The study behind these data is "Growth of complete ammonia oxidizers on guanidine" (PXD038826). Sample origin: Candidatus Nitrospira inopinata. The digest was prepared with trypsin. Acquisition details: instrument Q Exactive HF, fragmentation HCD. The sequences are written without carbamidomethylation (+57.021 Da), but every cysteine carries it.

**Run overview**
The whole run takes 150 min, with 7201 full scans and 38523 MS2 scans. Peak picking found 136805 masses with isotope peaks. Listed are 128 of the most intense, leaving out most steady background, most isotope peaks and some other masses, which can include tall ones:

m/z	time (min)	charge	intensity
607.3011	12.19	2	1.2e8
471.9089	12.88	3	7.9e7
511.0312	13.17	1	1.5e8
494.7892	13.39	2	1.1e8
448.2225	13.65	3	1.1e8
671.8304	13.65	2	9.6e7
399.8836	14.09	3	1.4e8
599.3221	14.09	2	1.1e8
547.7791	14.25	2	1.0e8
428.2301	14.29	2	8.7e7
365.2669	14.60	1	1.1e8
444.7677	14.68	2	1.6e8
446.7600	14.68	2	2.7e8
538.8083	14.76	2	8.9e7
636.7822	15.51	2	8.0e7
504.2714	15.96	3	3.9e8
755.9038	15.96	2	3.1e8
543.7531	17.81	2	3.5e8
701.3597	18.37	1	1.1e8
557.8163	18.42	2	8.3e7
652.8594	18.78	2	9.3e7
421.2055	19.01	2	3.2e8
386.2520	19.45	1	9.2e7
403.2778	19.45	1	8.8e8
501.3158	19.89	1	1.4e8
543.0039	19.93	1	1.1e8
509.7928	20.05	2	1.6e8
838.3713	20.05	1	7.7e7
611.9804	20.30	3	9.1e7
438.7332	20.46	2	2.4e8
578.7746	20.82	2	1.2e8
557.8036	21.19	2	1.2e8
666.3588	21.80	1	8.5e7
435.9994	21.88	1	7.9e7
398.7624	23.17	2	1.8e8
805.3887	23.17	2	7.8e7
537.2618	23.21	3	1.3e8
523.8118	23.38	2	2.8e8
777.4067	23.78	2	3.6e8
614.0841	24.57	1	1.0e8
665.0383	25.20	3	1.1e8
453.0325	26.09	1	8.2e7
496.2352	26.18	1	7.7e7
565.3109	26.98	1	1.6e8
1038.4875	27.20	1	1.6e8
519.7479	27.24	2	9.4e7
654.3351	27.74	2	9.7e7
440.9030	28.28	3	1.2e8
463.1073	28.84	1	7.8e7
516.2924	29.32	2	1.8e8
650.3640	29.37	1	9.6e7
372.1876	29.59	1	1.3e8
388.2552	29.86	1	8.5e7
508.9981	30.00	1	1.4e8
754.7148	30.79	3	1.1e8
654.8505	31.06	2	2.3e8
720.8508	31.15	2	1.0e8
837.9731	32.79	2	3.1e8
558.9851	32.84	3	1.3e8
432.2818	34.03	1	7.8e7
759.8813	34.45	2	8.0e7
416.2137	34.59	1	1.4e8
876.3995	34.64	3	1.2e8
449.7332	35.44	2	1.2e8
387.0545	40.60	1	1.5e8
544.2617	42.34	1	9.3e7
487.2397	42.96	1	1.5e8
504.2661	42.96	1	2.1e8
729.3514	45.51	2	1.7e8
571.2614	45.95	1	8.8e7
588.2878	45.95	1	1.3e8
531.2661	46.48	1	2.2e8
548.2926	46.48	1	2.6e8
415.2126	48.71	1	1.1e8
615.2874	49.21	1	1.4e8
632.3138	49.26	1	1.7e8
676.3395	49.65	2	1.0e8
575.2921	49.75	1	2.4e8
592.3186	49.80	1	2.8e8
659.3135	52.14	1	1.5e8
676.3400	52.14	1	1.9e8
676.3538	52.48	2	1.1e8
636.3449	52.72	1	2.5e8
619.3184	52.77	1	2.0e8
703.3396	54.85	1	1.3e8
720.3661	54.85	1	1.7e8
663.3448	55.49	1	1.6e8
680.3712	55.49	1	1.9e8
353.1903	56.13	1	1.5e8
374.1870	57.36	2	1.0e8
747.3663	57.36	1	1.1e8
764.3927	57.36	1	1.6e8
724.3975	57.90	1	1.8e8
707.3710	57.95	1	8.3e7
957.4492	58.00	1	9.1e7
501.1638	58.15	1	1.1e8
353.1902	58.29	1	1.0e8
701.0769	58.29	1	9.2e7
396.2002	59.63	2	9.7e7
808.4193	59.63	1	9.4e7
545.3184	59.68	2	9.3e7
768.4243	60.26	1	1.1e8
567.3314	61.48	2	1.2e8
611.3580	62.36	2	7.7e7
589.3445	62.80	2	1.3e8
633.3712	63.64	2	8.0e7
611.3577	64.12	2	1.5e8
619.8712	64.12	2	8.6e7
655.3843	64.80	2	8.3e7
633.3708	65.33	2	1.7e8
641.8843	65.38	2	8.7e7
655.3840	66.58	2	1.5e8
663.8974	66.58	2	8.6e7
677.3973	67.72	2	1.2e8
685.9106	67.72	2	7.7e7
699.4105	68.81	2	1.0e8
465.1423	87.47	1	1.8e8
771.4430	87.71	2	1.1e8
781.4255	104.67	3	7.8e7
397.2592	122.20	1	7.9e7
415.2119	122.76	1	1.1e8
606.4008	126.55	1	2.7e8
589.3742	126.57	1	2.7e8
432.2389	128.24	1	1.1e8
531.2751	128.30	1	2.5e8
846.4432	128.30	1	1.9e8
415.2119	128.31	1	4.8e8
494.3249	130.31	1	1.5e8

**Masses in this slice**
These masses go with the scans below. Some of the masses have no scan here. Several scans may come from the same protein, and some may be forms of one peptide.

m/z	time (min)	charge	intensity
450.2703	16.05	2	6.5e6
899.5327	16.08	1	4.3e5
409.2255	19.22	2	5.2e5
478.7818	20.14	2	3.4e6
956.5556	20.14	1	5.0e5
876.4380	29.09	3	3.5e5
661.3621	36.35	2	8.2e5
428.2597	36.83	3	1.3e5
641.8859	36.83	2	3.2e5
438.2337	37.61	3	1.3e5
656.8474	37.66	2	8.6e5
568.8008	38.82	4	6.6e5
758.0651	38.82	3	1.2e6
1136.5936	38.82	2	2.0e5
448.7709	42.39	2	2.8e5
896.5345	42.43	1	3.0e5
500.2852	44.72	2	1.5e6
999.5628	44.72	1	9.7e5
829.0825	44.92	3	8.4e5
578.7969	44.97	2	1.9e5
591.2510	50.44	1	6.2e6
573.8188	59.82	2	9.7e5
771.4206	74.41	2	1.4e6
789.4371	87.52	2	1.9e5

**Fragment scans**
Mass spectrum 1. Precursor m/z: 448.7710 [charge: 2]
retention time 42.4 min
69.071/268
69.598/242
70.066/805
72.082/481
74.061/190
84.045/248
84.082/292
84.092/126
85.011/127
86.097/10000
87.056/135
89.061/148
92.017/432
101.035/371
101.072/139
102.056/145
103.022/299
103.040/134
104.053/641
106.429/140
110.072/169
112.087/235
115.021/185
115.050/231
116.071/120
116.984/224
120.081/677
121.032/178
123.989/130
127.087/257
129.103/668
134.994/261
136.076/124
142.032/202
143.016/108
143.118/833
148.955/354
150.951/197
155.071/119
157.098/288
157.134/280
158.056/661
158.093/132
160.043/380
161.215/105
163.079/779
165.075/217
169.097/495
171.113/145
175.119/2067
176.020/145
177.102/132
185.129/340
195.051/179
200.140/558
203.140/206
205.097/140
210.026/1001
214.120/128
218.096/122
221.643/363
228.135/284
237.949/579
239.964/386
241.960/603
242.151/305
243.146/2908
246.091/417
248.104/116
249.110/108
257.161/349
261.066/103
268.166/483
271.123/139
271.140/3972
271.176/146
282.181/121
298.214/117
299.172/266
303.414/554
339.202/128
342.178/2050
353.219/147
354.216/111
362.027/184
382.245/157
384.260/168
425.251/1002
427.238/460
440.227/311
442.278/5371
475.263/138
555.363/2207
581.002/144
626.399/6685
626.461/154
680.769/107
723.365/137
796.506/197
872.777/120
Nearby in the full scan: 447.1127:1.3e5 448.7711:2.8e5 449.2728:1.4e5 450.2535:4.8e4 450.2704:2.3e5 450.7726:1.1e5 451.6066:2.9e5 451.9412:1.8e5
Peptide: (+43.01)-GGIALPAVR, probable
Annotation: 175.119 y1, 442.278 y4, 221.643 y4++, 555.363 y5, 626.399 y6, 796.506 y8, 101.035 b1, 158.056 b2, 271.140 b3, 342.178 b4, 158.093 y1-NH3, 257.161 y2-NH3, 425.251 y4-NH3, 243.146 a3, 143.118 internal GI-CO, 157.134 internal IA-CO, 169.097 internal PA, 171.113 internal GI, 185.129 internal IA, 242.151 internal GIA, 268.166 internal PAV, 282.181 internal ALP, 298.214 internal IAL, 353.219 internal ALPA, 70.066 imm P, 72.082 imm V, 86.097 imm L/I, 112.087 imm R-NH3

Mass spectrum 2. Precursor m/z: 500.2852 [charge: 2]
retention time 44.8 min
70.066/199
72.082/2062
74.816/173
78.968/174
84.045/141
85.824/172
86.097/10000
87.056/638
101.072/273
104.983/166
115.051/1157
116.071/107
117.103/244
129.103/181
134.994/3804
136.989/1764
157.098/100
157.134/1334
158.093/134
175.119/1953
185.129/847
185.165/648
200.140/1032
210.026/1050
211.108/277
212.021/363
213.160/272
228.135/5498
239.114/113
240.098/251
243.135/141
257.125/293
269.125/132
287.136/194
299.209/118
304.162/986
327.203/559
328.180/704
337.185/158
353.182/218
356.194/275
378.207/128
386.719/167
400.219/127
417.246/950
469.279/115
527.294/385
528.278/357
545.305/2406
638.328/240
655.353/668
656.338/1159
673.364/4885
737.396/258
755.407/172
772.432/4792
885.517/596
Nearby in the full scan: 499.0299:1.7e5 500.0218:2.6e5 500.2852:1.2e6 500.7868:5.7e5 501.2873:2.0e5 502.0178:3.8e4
Peptide: (+43.01)-AIVQQLER, probable
Annotation: 175.119 y1, 304.162 y2, 417.246 y3, 545.305 y4, 673.364 y5, 337.185 y5++, 772.432 y6, 386.719 y6++, 885.517 y7, 115.051 b1, 228.135 b2, 327.203 b3, 158.093 y1-NH3, 287.136 y2-NH3, 400.219 y3-NH3, 527.294 y4-H2O, 528.278 y4-NH3, 655.353 y5-H2O, 656.338 y5-NH3, 328.180 y5-H2O++, 755.407 y6-NH3, 378.207 y6-NH3++, 87.056 a1, 200.140 a2, 299.209 a3, 185.165 internal IV-CO, 213.160 internal IV, 243.135 internal LE, 257.125 internal QQ, 356.194 internal VQQ, 469.279 internal IVQQ, 72.082 imm V, 84.045 imm E-H2O, 86.097 imm L/I, 101.072 imm Q

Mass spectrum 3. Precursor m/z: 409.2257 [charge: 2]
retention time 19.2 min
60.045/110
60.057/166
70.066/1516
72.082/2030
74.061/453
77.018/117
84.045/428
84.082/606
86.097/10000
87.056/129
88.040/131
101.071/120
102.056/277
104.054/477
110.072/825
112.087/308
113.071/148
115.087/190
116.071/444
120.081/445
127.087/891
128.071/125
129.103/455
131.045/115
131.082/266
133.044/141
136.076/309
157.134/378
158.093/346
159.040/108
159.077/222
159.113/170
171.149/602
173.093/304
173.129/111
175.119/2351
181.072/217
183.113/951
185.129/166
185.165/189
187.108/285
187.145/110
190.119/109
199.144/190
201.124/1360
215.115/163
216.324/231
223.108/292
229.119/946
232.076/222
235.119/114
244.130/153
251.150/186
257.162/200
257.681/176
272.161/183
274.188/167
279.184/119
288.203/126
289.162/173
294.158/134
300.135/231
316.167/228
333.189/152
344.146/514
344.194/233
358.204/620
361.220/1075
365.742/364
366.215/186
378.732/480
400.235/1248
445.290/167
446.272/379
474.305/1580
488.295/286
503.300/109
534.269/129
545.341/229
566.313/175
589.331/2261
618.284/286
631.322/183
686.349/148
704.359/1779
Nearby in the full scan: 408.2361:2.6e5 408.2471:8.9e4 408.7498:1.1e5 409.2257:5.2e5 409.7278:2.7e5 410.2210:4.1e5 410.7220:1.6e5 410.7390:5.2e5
Peptide: LDDLSVR, confident
Annotation: 175.119 y1, 274.188 y2, 361.220 y3, 474.305 y4, 589.331 y5, 704.359 y6, 229.119 b2, 344.146 b3, 158.093 y1-NH3, 257.162 y2-NH3, 344.194 y3-NH3, 686.349 y6-H2O, 201.124 a2, 159.113 internal SV-CO, 187.108 internal SV, 60.045 imm S, 72.082 imm V, 86.097 imm L/I, 88.040 imm D, 112.087 imm R-NH3

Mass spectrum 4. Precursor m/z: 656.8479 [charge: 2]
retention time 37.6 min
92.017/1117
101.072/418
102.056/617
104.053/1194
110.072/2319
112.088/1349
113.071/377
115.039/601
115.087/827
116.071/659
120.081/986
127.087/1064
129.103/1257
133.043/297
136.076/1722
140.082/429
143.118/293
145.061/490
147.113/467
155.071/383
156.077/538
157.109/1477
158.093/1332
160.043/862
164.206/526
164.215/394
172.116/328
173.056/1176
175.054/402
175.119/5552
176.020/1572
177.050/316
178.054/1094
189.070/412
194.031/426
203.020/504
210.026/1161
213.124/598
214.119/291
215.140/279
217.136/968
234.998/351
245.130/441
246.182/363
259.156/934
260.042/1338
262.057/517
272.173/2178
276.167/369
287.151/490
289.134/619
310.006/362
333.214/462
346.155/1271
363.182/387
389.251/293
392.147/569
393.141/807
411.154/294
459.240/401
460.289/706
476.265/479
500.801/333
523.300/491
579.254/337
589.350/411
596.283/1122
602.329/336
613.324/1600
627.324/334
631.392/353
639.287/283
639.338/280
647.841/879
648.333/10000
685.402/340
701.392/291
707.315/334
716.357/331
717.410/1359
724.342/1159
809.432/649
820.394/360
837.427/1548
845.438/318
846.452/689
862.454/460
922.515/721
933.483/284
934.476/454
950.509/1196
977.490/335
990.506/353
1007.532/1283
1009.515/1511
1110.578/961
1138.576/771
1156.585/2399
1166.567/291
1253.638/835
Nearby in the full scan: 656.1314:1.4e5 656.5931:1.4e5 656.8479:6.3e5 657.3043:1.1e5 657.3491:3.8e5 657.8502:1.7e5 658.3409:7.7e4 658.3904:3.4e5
Peptide: RFYEQLLGMR, confident
Annotation: 175.119 y1, 363.182 y3, 476.265 y4, 589.350 y5, 717.410 y6, 846.452 y7, 1009.515 y8, 1156.585 y9, 596.283 b4, 724.342 b5, 837.427 b6, 950.509 b7, 1007.532 b8, 1138.576 b9, 157.109 y1-H2O, 158.093 y1-NH3, 289.134 y2-NH3, 346.155 y3-NH3, 459.240 y4-NH3, 287.151 b2-NH3, 579.254 b4-NH3, 707.315 b5-NH3, 820.394 b6-NH3, 933.483 b7-NH3, 990.506 b8-NH3, 809.432 a6, 922.515 a7, 1110.578 a9, 647.841 precursor-H2O++, 648.333 precursor-NH3++, 189.070 internal GM, 101.072 imm Q, 102.056 imm E, 104.053 imm M, 112.088 imm R-NH3, 120.081 imm F, 136.076 imm Y

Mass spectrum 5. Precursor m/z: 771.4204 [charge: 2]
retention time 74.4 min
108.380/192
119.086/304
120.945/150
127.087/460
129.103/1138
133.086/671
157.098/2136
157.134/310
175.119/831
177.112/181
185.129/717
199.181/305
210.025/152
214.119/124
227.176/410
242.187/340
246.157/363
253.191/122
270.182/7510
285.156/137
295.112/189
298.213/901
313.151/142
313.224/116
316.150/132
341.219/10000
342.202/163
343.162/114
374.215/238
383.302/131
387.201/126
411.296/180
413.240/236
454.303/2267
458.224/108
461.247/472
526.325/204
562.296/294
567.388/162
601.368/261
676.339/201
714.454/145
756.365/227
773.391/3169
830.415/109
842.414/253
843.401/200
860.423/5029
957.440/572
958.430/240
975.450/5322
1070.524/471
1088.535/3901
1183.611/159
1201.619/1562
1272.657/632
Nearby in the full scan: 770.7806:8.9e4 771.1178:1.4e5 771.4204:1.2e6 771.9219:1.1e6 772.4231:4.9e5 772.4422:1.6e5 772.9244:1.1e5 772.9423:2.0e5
Peptide: (+43.01)-LLALLDSPNTSQAR, probable
Annotation: 175.119 y1, 246.157 y2, 374.215 y3, 461.247 y4, 562.296 y5, 676.339 y6, 773.391 y7, 387.201 y7++, 860.423 y8, 975.450 y9, 1088.535 y10, 1201.619 y11, 1272.657 y12, 157.098 b1, 270.182 b2, 341.219 b3, 454.303 b4, 567.388 b5, 756.365 y7-NH3, 842.414 y8-H2O, 843.401 y8-NH3, 957.440 y9-H2O, 958.430 y9-NH3, 1070.524 y10-H2O, 1183.611 y11-H2O, 129.103 a1, 242.187 a2, 313.224 a3, 157.134 internal LA-CO, 185.129 internal LA, 199.181 internal LL-CO, 227.176 internal LL, 298.213 internal LAL, 313.151 internal PNT, 316.150 internal LDS, 342.202 internal LLD, 411.296 internal LALL, 413.240 internal ALLD

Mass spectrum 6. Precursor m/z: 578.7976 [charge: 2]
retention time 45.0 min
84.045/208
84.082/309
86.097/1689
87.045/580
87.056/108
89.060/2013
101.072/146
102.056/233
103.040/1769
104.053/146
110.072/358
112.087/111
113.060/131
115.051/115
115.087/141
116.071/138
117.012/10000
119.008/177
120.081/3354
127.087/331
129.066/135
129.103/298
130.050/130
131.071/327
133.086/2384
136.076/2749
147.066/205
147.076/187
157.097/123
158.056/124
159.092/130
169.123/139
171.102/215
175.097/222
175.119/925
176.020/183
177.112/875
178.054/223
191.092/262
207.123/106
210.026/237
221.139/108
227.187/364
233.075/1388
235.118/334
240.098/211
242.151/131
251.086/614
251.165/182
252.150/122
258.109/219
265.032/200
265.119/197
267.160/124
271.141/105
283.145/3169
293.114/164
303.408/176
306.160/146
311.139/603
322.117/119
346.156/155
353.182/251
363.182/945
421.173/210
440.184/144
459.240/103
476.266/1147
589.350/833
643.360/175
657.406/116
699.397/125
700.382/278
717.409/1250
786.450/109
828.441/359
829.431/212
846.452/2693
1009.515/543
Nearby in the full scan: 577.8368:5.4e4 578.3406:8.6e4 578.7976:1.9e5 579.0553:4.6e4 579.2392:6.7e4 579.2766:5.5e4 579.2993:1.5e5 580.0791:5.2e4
Against scan 4, this peptide measures about 156.10 Da lighter. Recurring here: that scan's y1, y3, y4, y5, y6, y7 and y8. Moved by the same mass: that scan's b4 to 440.184 (b3 here).
Peptide: FYEQLLGMR, confident
Annotation: 175.119 y1, 306.160 y2, 363.182 y3, 476.266 y4, 589.350 y5, 717.409 y6, 846.452 y7, 1009.515 y8, 311.139 b2, 440.184 b3, 346.156 y3-NH3, 459.240 y4-NH3, 700.382 y6-NH3, 828.441 y7-H2O, 829.431 y7-NH3, 283.145 a2, 240.098 internal EQ-H2O, 242.151 internal QL, 258.109 internal EQ, 265.119 internal YE-CO, 293.114 internal YE, 421.173 internal YEQ, 84.045 imm E-H2O, 86.097 imm L/I, 101.072 imm Q, 102.056 imm E, 104.053 imm M, 112.087 imm R-NH3, 120.081 imm F, 136.076 imm Y

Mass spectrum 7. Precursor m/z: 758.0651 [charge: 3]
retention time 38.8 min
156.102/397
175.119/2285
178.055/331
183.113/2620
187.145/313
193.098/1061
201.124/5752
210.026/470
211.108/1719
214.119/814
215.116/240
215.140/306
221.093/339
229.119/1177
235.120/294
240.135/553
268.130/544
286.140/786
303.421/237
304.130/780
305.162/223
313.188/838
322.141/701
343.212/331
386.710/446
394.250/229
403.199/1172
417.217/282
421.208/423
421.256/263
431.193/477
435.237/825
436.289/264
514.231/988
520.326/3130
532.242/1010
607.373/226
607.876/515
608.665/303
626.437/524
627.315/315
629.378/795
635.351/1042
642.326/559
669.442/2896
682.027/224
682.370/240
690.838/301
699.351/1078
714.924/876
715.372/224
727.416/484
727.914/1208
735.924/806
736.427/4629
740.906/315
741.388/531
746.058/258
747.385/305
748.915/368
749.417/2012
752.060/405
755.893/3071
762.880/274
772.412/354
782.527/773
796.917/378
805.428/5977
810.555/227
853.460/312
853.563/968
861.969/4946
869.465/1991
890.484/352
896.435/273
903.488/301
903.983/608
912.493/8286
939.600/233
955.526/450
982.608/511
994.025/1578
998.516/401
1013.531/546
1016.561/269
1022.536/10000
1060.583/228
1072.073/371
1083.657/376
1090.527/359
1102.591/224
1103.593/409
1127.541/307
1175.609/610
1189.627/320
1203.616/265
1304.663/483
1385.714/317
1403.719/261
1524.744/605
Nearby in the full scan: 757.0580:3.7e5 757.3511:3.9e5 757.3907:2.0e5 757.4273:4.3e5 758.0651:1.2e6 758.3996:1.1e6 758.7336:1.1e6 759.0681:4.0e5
Peptide: EVGYTIVLNREEPHDVVFR, confident
Annotation: 175.119 y1, 421.256 y3, 520.326 y4, 635.351 y5, 772.412 y6, 386.710 y6++, 869.465 y7, 435.237 y7++, 998.516 y8, 1127.541 y9, 642.326 y10++, 699.351 y11++, 755.893 y12++, 805.428 y13++, 861.969 y14++, 912.493 y15++, 994.025 y16++, 1022.536 y17++, 682.027 y17+++, 1072.073 y18++, 229.119 b2, 286.140 b3, 1403.719 b12, 305.162 y2-NH3, 690.838 y11-NH3++, 747.385 y12-NH3++, 796.917 y13-NH3++, 853.460 y14-NH3++, 903.488 y15-H2O++, 903.983 y15-NH3++, 1013.531 y17-H2O++, 211.108 b2-H2O, 268.130 b3-H2O, 431.193 b4-H2O, 532.242 b5-H2O, 1385.714 b12-H2O, 201.124 a2, 752.060 precursor-H2O+++, 187.145 internal TI-CO, 193.098 internal GY-CO, 215.140 internal TI, 221.093 internal GY, 235.120 internal PH, 304.130 internal GYT-H2O, 322.141 internal GYT, 421.208 internal VGYT

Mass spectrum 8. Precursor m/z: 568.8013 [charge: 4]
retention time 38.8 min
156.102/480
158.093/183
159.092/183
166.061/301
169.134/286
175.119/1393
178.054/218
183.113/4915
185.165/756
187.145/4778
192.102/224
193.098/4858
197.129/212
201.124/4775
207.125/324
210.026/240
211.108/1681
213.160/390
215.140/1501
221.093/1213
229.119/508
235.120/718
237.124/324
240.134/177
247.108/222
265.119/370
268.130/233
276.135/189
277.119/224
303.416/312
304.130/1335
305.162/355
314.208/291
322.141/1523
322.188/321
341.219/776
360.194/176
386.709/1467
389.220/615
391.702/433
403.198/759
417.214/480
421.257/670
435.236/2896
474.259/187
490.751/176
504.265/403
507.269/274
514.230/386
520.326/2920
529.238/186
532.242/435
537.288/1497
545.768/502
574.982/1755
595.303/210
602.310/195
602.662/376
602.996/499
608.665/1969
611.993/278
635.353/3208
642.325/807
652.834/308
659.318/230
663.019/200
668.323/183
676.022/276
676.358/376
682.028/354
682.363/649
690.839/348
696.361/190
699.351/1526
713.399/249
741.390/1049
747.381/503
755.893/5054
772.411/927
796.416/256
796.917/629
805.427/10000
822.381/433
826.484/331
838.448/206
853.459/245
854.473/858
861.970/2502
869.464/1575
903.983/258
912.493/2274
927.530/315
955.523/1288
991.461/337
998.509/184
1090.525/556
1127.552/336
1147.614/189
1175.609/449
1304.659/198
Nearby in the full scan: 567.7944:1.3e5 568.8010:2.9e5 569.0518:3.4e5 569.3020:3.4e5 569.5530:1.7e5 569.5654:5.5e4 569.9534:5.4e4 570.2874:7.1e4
The same neutral mass as scan 7, in a different charge state and at about the same time. Recurring here: scan 7's y9, y10++, y11++, y12++, y13++, y14++, y15++ and y17+++.
Peptide: EVGYTIVLNREEPHDVVFR, confident
Annotation: 175.119 y1, 322.188 y2, 421.257 y3, 520.326 y4, 635.353 y5, 772.411 y6, 386.709 y6++, 869.464 y7, 435.236 y7++, 998.509 y8, 1127.552 y9, 642.325 y10++, 699.351 y11++, 755.893 y12++, 504.265 y12+++, 805.427 y13++, 537.288 y13+++, 861.970 y14++, 574.982 y14+++, 912.493 y15++, 608.665 y15+++, 663.019 y16+++, 682.028 y17+++, 229.119 b2, 158.093 y1-NH3, 305.162 y2-NH3, 490.751 y8-H2O++, 690.839 y11-NH3++, 747.381 y12-NH3++, 796.416 y13-H2O++, 796.917 y13-NH3++, 853.459 y14-NH3++, 903.983 y15-NH3++, 211.108 b2-H2O, 268.130 b3-H2O, 532.242 b5-H2O, 201.124 a2, 185.165 internal IV-CO, 187.145 internal TI-CO, 193.098 internal GY-CO, 197.129 internal TI-H2O, 207.125 internal PH-CO, 213.160 internal IV, 215.140 internal TI, 221.093 internal GY, 235.120 internal PH, 237.124 internal YT-CO, 247.108 internal YT-H2O, 265.119 internal YT, 304.130 internal GYT-H2O, 314.208 internal TIV, 322.141 internal GYT, 529.238 internal NREE, 682.363 y17+++ 13C

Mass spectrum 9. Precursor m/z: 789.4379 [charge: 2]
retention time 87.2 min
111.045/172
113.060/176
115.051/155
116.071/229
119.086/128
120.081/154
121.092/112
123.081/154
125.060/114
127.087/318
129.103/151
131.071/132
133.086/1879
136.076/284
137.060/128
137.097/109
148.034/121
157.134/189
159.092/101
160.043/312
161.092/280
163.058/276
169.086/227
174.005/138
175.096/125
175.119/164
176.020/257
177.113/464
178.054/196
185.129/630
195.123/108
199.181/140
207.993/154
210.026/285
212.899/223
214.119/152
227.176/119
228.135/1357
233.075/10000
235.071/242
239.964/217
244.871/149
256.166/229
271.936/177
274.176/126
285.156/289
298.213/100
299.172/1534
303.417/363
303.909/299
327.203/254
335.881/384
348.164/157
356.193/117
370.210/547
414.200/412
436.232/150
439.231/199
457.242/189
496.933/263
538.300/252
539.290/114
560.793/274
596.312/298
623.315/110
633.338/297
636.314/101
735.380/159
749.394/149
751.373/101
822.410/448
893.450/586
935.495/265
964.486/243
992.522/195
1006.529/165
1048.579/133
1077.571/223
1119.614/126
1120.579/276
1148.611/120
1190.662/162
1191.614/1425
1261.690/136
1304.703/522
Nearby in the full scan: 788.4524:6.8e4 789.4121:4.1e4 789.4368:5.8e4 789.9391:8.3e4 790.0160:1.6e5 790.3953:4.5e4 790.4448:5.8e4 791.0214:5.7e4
Peptide: (+43.01)-ALAASVEAHVQALLAA, probable
Annotation: 161.092 y2, 274.176 y3, 115.051 b1, 228.135 b2, 299.172 b3, 370.210 b4, 457.242 b5, 893.450 b9, 992.522 b10, 1120.579 b11, 560.793 b11++, 1191.614 b12, 596.312 b12++, 1304.703 b13, 256.166 y3-H2O, 1190.662 y12-H2O, 1261.690 y13-H2O, 439.231 b5-H2O, 538.300 b6-H2O, 298.213 internal ALL, 436.232 internal AHVQ

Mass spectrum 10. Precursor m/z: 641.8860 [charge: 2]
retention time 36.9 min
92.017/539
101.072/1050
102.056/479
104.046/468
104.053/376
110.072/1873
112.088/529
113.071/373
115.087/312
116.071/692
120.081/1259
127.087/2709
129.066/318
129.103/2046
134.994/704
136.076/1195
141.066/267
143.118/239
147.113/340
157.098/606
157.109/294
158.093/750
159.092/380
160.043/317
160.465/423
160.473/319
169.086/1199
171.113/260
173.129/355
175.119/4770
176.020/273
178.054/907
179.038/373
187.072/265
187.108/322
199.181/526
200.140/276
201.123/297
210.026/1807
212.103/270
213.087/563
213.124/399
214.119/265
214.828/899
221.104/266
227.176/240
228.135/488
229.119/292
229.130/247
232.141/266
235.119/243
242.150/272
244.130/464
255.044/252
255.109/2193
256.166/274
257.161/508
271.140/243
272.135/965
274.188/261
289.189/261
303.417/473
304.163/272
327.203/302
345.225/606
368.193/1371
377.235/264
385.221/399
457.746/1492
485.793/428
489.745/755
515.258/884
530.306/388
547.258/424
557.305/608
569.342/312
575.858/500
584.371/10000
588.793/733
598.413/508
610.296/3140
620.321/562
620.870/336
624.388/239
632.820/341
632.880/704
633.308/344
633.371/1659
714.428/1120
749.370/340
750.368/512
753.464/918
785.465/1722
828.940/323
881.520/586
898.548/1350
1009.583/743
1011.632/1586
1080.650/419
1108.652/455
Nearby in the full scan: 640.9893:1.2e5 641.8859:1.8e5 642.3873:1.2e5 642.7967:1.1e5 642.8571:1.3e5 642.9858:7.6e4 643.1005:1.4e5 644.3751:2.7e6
Peptide: DRLLAALQQVR, confident
Annotation: 175.119 y1, 274.188 y2, 530.306 y4, 714.428 y6, 785.465 y7, 898.548 y8, 1011.632 y9, 584.371 y10++, 272.135 b2, 385.221 b3, 569.342 b5, 753.464 b7, 377.235 b7++, 881.520 b8, 1009.583 b9, 1108.652 b10, 157.109 y1-H2O, 158.093 y1-NH3, 257.161 y2-NH3, 575.858 y10-NH3++, 255.109 b2-NH3, 368.193 b3-NH3, 1080.650 a10, 632.880 precursor-H2O++, 633.371 precursor-NH3++, 199.181 internal LL-CO, 200.140 internal QV-CO, 227.176 internal LL, 228.135 internal QV, 242.150 internal LQ, 256.166 internal LAA, 101.072 imm Q, 112.088 imm R-NH3

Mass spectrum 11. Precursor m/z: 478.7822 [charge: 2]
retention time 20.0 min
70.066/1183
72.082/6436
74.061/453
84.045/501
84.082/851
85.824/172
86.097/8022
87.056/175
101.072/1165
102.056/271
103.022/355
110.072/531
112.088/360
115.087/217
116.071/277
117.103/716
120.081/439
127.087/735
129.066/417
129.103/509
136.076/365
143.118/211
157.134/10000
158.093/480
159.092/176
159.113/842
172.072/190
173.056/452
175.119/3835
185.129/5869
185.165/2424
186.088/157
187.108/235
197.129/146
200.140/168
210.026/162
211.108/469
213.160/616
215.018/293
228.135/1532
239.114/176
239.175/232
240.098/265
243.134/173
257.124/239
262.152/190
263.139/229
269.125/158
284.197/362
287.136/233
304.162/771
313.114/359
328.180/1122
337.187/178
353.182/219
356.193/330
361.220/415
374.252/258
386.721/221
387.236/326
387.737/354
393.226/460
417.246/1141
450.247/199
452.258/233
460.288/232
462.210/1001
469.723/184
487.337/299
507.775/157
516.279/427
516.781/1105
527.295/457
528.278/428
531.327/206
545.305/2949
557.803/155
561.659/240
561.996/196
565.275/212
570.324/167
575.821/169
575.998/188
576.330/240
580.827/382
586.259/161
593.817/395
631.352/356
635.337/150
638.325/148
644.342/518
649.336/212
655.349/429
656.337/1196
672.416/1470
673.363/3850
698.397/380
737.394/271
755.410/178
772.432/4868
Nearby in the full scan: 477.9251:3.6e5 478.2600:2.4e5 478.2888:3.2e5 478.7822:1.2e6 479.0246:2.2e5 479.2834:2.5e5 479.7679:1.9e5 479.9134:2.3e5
Against scan 2, the neutral mass is about 43.01 Da lighter. Recurring here: scan 2's y1, y2, y3, y4, y5, y5++, y6 and y6++. Shifted by that mass: that scan's b2 to 185.129, b3 to 284.197.
Peptide: AIVQQLER, confident
Annotation: 175.119 y1, 304.162 y2, 417.246 y3, 545.305 y4, 673.363 y5, 337.187 y5++, 772.432 y6, 386.721 y6++, 185.129 b2, 284.197 b3, 158.093 y1-NH3, 287.136 y2-NH3, 527.295 y4-H2O, 528.278 y4-NH3, 655.349 y5-H2O, 656.337 y5-NH3, 328.180 y5-H2O++, 755.410 y6-NH3, 157.134 a2, 185.165 internal IV-CO, 200.140 internal VQ-CO, 213.160 internal IV, 228.135 internal VQ, 243.134 internal LE, 257.124 internal QQ, 356.193 internal VQQ, 72.082 imm V, 84.045 imm E-H2O, 86.097 imm L/I, 101.072 imm Q, 102.056 imm E, 112.088 imm R-NH3

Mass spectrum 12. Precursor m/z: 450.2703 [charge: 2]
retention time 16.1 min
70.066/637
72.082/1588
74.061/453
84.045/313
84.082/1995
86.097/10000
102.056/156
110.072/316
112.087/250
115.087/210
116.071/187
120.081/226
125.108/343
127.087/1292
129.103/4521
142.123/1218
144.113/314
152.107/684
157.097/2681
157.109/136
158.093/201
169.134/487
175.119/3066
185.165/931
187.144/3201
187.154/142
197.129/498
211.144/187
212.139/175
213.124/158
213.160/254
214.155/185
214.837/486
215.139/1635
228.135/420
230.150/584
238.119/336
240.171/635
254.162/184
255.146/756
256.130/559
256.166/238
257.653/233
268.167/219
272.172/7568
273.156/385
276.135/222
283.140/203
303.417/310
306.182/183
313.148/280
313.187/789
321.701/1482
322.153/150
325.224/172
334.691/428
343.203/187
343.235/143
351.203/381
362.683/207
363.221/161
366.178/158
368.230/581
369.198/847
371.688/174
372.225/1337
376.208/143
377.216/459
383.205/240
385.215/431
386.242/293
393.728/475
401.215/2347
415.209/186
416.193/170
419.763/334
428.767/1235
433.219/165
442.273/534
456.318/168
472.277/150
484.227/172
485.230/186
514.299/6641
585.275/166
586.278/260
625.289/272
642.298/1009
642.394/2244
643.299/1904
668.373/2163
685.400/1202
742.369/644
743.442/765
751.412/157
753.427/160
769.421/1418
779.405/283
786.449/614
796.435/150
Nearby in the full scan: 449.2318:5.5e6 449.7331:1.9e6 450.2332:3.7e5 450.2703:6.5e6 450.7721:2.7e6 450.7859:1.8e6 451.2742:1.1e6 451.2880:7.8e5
Peptide: LTK(+43.01)IEPR, probable
Annotation: 175.119 y1, 272.172 y2, 401.215 y3, 514.299 y4, 257.653 y4++, 685.400 y5, 343.203 y5++, 786.449 y6, 393.728 y6++, 215.139 b2, 386.242 b3, 157.109 y1-H2O, 158.093 y1-NH3, 254.162 y2-H2O, 255.146 y2-NH3, 383.205 y3-H2O, 668.373 y5-NH3, 334.691 y5-NH3++, 769.421 y6-NH3, 385.215 y6-NH3++, 197.129 b2-H2O, 368.230 b3-H2O, 187.144 a2, 273.156 internal TK(+43.01), 70.066 imm P, 74.061 imm T, 84.045 imm E-H2O, 86.097 imm L/I, 102.056 imm E, 112.087 imm R-NH3

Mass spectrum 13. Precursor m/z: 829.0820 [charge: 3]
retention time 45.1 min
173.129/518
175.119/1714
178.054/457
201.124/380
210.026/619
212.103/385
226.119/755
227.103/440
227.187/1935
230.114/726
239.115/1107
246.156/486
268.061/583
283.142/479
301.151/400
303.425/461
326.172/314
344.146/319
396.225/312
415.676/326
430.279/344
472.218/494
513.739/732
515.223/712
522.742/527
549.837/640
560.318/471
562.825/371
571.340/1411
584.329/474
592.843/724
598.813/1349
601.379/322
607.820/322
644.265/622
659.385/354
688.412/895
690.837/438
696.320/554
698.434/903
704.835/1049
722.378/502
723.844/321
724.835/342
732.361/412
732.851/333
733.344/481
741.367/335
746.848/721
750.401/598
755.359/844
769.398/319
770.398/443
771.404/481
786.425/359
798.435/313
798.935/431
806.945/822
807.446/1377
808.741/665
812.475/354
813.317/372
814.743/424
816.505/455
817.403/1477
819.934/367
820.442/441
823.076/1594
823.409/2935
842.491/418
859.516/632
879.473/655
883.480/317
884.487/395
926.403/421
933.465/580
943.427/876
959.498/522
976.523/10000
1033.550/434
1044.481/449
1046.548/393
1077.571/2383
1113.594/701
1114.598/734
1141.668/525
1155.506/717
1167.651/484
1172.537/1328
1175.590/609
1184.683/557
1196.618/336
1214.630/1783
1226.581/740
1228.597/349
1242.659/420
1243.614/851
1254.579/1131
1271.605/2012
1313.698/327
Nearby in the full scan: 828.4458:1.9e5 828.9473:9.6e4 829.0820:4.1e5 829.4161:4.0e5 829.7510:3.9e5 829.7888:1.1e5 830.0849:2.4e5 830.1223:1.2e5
Peptide: (+43.01)-RAEDEWITQVHTPGYVASLNR, likely
Annotation: 175.119 y1, 560.318 y5, 659.385 y6, 879.473 y8, 976.523 y9, 1077.571 y10, 1214.630 y11, 607.820 y11++, 1313.698 y12, 515.223 b4, 644.265 b5, 415.676 b6++, 943.427 b7, 472.218 b7++, 1044.481 b8, 522.742 b8++, 1172.537 b9, 1271.605 b10, 704.835 b11++, 755.359 b12++, 959.498 y9-NH3, 1196.618 y11-H2O, 598.813 y11-H2O++, 819.934 y15-NH3++, 813.317 b6-NH3, 926.403 b7-NH3, 513.739 b8-H2O++, 1155.506 b9-NH3, 1254.579 b10-NH3, 696.320 b11-NH3++, 746.848 b12-NH3++, 1243.614 a10, 823.076 precursor-H2O+++, 823.409 precursor-NH3+++, 173.129 internal SL-CO, 201.124 internal SL, 212.103 internal TQ-H2O, 230.114 internal TQ, 239.115 internal HT, 820.442 y15-NH3++ 13C

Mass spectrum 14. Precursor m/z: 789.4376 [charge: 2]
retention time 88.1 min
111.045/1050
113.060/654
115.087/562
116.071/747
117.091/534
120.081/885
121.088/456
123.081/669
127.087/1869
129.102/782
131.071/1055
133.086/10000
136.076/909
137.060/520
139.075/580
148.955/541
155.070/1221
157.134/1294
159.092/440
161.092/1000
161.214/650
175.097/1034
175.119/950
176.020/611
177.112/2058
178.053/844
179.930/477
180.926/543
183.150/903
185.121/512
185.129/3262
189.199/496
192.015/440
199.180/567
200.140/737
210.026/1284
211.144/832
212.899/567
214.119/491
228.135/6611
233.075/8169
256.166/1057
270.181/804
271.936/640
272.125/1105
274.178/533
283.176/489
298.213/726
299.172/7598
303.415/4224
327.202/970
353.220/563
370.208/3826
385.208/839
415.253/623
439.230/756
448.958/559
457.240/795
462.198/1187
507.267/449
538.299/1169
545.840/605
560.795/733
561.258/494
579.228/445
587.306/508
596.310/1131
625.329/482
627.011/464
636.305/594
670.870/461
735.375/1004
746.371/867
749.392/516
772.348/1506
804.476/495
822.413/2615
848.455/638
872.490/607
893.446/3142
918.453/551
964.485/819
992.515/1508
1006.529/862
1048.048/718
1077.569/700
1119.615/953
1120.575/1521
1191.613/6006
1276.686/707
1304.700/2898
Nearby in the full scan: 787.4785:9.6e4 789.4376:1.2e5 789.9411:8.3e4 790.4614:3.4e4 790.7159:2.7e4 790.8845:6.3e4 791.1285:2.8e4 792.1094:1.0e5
Same precursor as scan 9. Recurring here: scan 9's b10, b11, b11++, b12, b12++, b13, y2 and y3.
Peptide: (+43.01)-ALAASVEAHVQALLAA, probable
Annotation: 161.092 y2, 274.178 y3, 228.135 b2, 299.172 b3, 370.208 b4, 457.240 b5, 893.446 b9, 992.515 b10, 1120.575 b11, 560.795 b11++, 1191.613 b12, 596.310 b12++, 1304.700 b13, 256.166 y3-H2O, 439.230 b5-H2O, 538.299 b6-H2O, 587.306 b12-H2O++, 200.140 a2, 298.213 internal ALL

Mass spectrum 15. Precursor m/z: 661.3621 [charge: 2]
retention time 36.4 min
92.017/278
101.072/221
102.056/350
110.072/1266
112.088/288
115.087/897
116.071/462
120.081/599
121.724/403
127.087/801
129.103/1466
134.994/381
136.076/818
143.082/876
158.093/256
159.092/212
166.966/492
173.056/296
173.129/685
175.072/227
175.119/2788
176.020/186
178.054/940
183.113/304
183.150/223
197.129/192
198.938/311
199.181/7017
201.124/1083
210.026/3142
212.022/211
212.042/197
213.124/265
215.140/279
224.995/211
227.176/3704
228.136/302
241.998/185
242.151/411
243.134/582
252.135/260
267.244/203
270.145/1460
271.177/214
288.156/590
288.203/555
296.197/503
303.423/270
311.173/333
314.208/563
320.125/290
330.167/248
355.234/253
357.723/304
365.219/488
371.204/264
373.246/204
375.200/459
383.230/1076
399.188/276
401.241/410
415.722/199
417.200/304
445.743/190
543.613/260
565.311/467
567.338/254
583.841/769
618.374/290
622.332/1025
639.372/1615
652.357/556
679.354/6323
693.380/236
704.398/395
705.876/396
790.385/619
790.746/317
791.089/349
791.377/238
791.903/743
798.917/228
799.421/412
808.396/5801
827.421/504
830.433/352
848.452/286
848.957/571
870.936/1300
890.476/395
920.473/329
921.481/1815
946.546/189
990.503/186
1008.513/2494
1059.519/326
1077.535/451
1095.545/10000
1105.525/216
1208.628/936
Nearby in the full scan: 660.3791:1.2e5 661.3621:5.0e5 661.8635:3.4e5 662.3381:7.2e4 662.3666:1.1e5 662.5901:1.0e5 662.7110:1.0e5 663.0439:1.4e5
Peptide: ILSSLEGGYNLR, confident
Annotation: 175.119 y1, 288.203 y2, 565.311 y4, 622.332 y5, 679.354 y6, 808.396 y7, 921.481 y8, 1008.513 y9, 1095.545 y10, 1208.628 y11, 227.176 b2, 314.208 b3, 401.241 b4, 920.473 b9, 158.093 y1-NH3, 271.177 y2-NH3, 790.385 y7-H2O, 791.377 y7-NH3, 990.503 y9-H2O, 1077.535 y10-H2O, 296.197 b3-H2O, 383.230 b4-H2O, 199.181 a2, 373.246 a4, 652.357 precursor-H2O++, 173.129 internal LS-CO, 175.072 internal SS, 183.113 internal LS-H2O, 201.124 internal LS, 215.140 internal LE-CO, 228.136 internal NL, 243.134 internal LE, 270.145 internal LSS-H2O, 288.156 internal LSS, 330.167 internal SLE, 417.200 internal SSLE, 102.056 imm E, 112.088 imm R-NH3, 136.076 imm Y

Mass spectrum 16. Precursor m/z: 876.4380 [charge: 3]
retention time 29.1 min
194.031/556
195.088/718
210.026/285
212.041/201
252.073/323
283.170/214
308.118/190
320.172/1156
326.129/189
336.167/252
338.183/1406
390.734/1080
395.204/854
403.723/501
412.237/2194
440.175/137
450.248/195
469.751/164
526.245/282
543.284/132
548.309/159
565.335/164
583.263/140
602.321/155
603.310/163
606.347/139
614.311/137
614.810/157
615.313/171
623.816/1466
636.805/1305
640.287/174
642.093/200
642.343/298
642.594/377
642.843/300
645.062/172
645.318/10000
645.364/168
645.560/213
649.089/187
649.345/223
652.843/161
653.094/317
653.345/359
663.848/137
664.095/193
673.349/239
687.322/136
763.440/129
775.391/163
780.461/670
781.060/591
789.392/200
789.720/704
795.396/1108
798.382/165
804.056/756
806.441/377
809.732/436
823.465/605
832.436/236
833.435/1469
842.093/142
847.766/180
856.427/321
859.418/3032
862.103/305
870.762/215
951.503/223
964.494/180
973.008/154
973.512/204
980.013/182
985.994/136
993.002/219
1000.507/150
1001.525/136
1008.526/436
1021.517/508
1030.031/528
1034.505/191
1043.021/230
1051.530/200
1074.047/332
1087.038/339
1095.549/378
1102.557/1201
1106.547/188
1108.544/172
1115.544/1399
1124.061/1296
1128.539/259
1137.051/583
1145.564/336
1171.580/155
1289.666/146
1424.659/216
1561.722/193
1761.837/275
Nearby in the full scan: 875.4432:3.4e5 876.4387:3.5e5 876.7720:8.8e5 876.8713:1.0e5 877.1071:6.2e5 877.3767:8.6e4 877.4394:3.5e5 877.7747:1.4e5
Peptide: unknown

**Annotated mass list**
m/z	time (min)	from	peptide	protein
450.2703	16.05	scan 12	LTK(+43.01)IEPR	Histone deacetylase domain-containing protein (A0A0S4KV17)
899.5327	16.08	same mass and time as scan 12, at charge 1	LTK(+43.01)IEPR	Histone deacetylase domain-containing protein (A0A0S4KV17)
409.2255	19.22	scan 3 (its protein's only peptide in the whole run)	LDDLSVR	Putative Tol-Pal system protein YbgF (A0A0S4KUX2) (rests on one peptide)
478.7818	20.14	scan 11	AIVQQLER	Histone deacetylase domain-containing protein (A0A0S4KV17)
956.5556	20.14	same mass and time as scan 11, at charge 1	AIVQQLER	Histone deacetylase domain-containing protein (A0A0S4KV17)
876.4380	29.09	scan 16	unlabelled	-
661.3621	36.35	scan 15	ILSSLEGGYNLR	Histone deacetylase domain-containing protein (A0A0S4KV17)
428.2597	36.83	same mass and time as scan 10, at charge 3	DRLLAALQQVR	clpB
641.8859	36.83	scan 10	DRLLAALQQVR	clpB
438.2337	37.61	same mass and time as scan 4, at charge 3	RFYEQLLGMR	Putative Glutathione transferase FosA (A0A0S4KQB2)
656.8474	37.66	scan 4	RFYEQLLGMR	Putative Glutathione transferase FosA (A0A0S4KQB2)
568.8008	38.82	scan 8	EVGYTIVLNREEPHDVVFR	HEAT repeat domain-containing protein (A0A0S4KP58)
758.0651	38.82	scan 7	EVGYTIVLNREEPHDVVFR	HEAT repeat domain-containing protein (A0A0S4KP58)
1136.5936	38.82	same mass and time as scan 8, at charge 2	EVGYTIVLNREEPHDVVFR	HEAT repeat domain-containing protein (A0A0S4KP58)
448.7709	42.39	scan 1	(+43.01)-GGIALPAVR	clpB
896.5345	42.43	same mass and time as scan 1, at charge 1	(+43.01)-GGIALPAVR	clpB
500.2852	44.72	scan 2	(+43.01)-AIVQQLER	Histone deacetylase domain-containing protein (A0A0S4KV17)
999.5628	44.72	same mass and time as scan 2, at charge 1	(+43.01)-AIVQQLER	Histone deacetylase domain-containing protein (A0A0S4KV17)
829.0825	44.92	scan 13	(+43.01)-RAEDEWITQVHTPGYVASLNR (uncertain)	Histone deacetylase domain-containing protein (A0A0S4KV17), if the peptide is right
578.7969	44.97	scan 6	FYEQLLGMR	Putative Glutathione transferase FosA (A0A0S4KQB2)
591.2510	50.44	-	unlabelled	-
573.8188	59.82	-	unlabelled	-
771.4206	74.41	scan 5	(+43.01)-LLALLDSPNTSQAR	HEAT repeat domain-containing protein (A0A0S4KP58)
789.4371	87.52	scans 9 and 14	(+43.01)-ALAASVEAHVQALLAA	Histone deacetylase domain-containing protein (A0A0S4KV17)

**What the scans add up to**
- Scans 1 and 10: 2 peptides of Chaperone protein ClpB (clpB, A0A0S4KRL9, Candidatus Nitrospira). These scans cover residues 53-61 and 133-143 of its 874 residues.
- Scans 2, 9, 11, 12, 14 and 15: 4 peptides of Histone deacetylase domain-containing protein (NITINOP_3275, A0A0S4KV17, Candidatus Nitrospira). These scans cover residues 30-37, 44-50 and 287-314 of its 314 residues. Scan 13 may belong here too.
- Scans 4 and 6: 2 peptides of Putative Glutathione transferase FosA (NITINOP_1652, A0A0S4KQB2, Candidatus Nitrospira). These scans cover residues 24-33 of its 146 residues.
- Scans 5, 7 and 8: 2 peptides of HEAT repeat domain-containing protein (NITINOP_1176, A0A0S4KP58, Candidatus Nitrospira). These scans cover residues 74-92 and 193-206 of its 362 residues.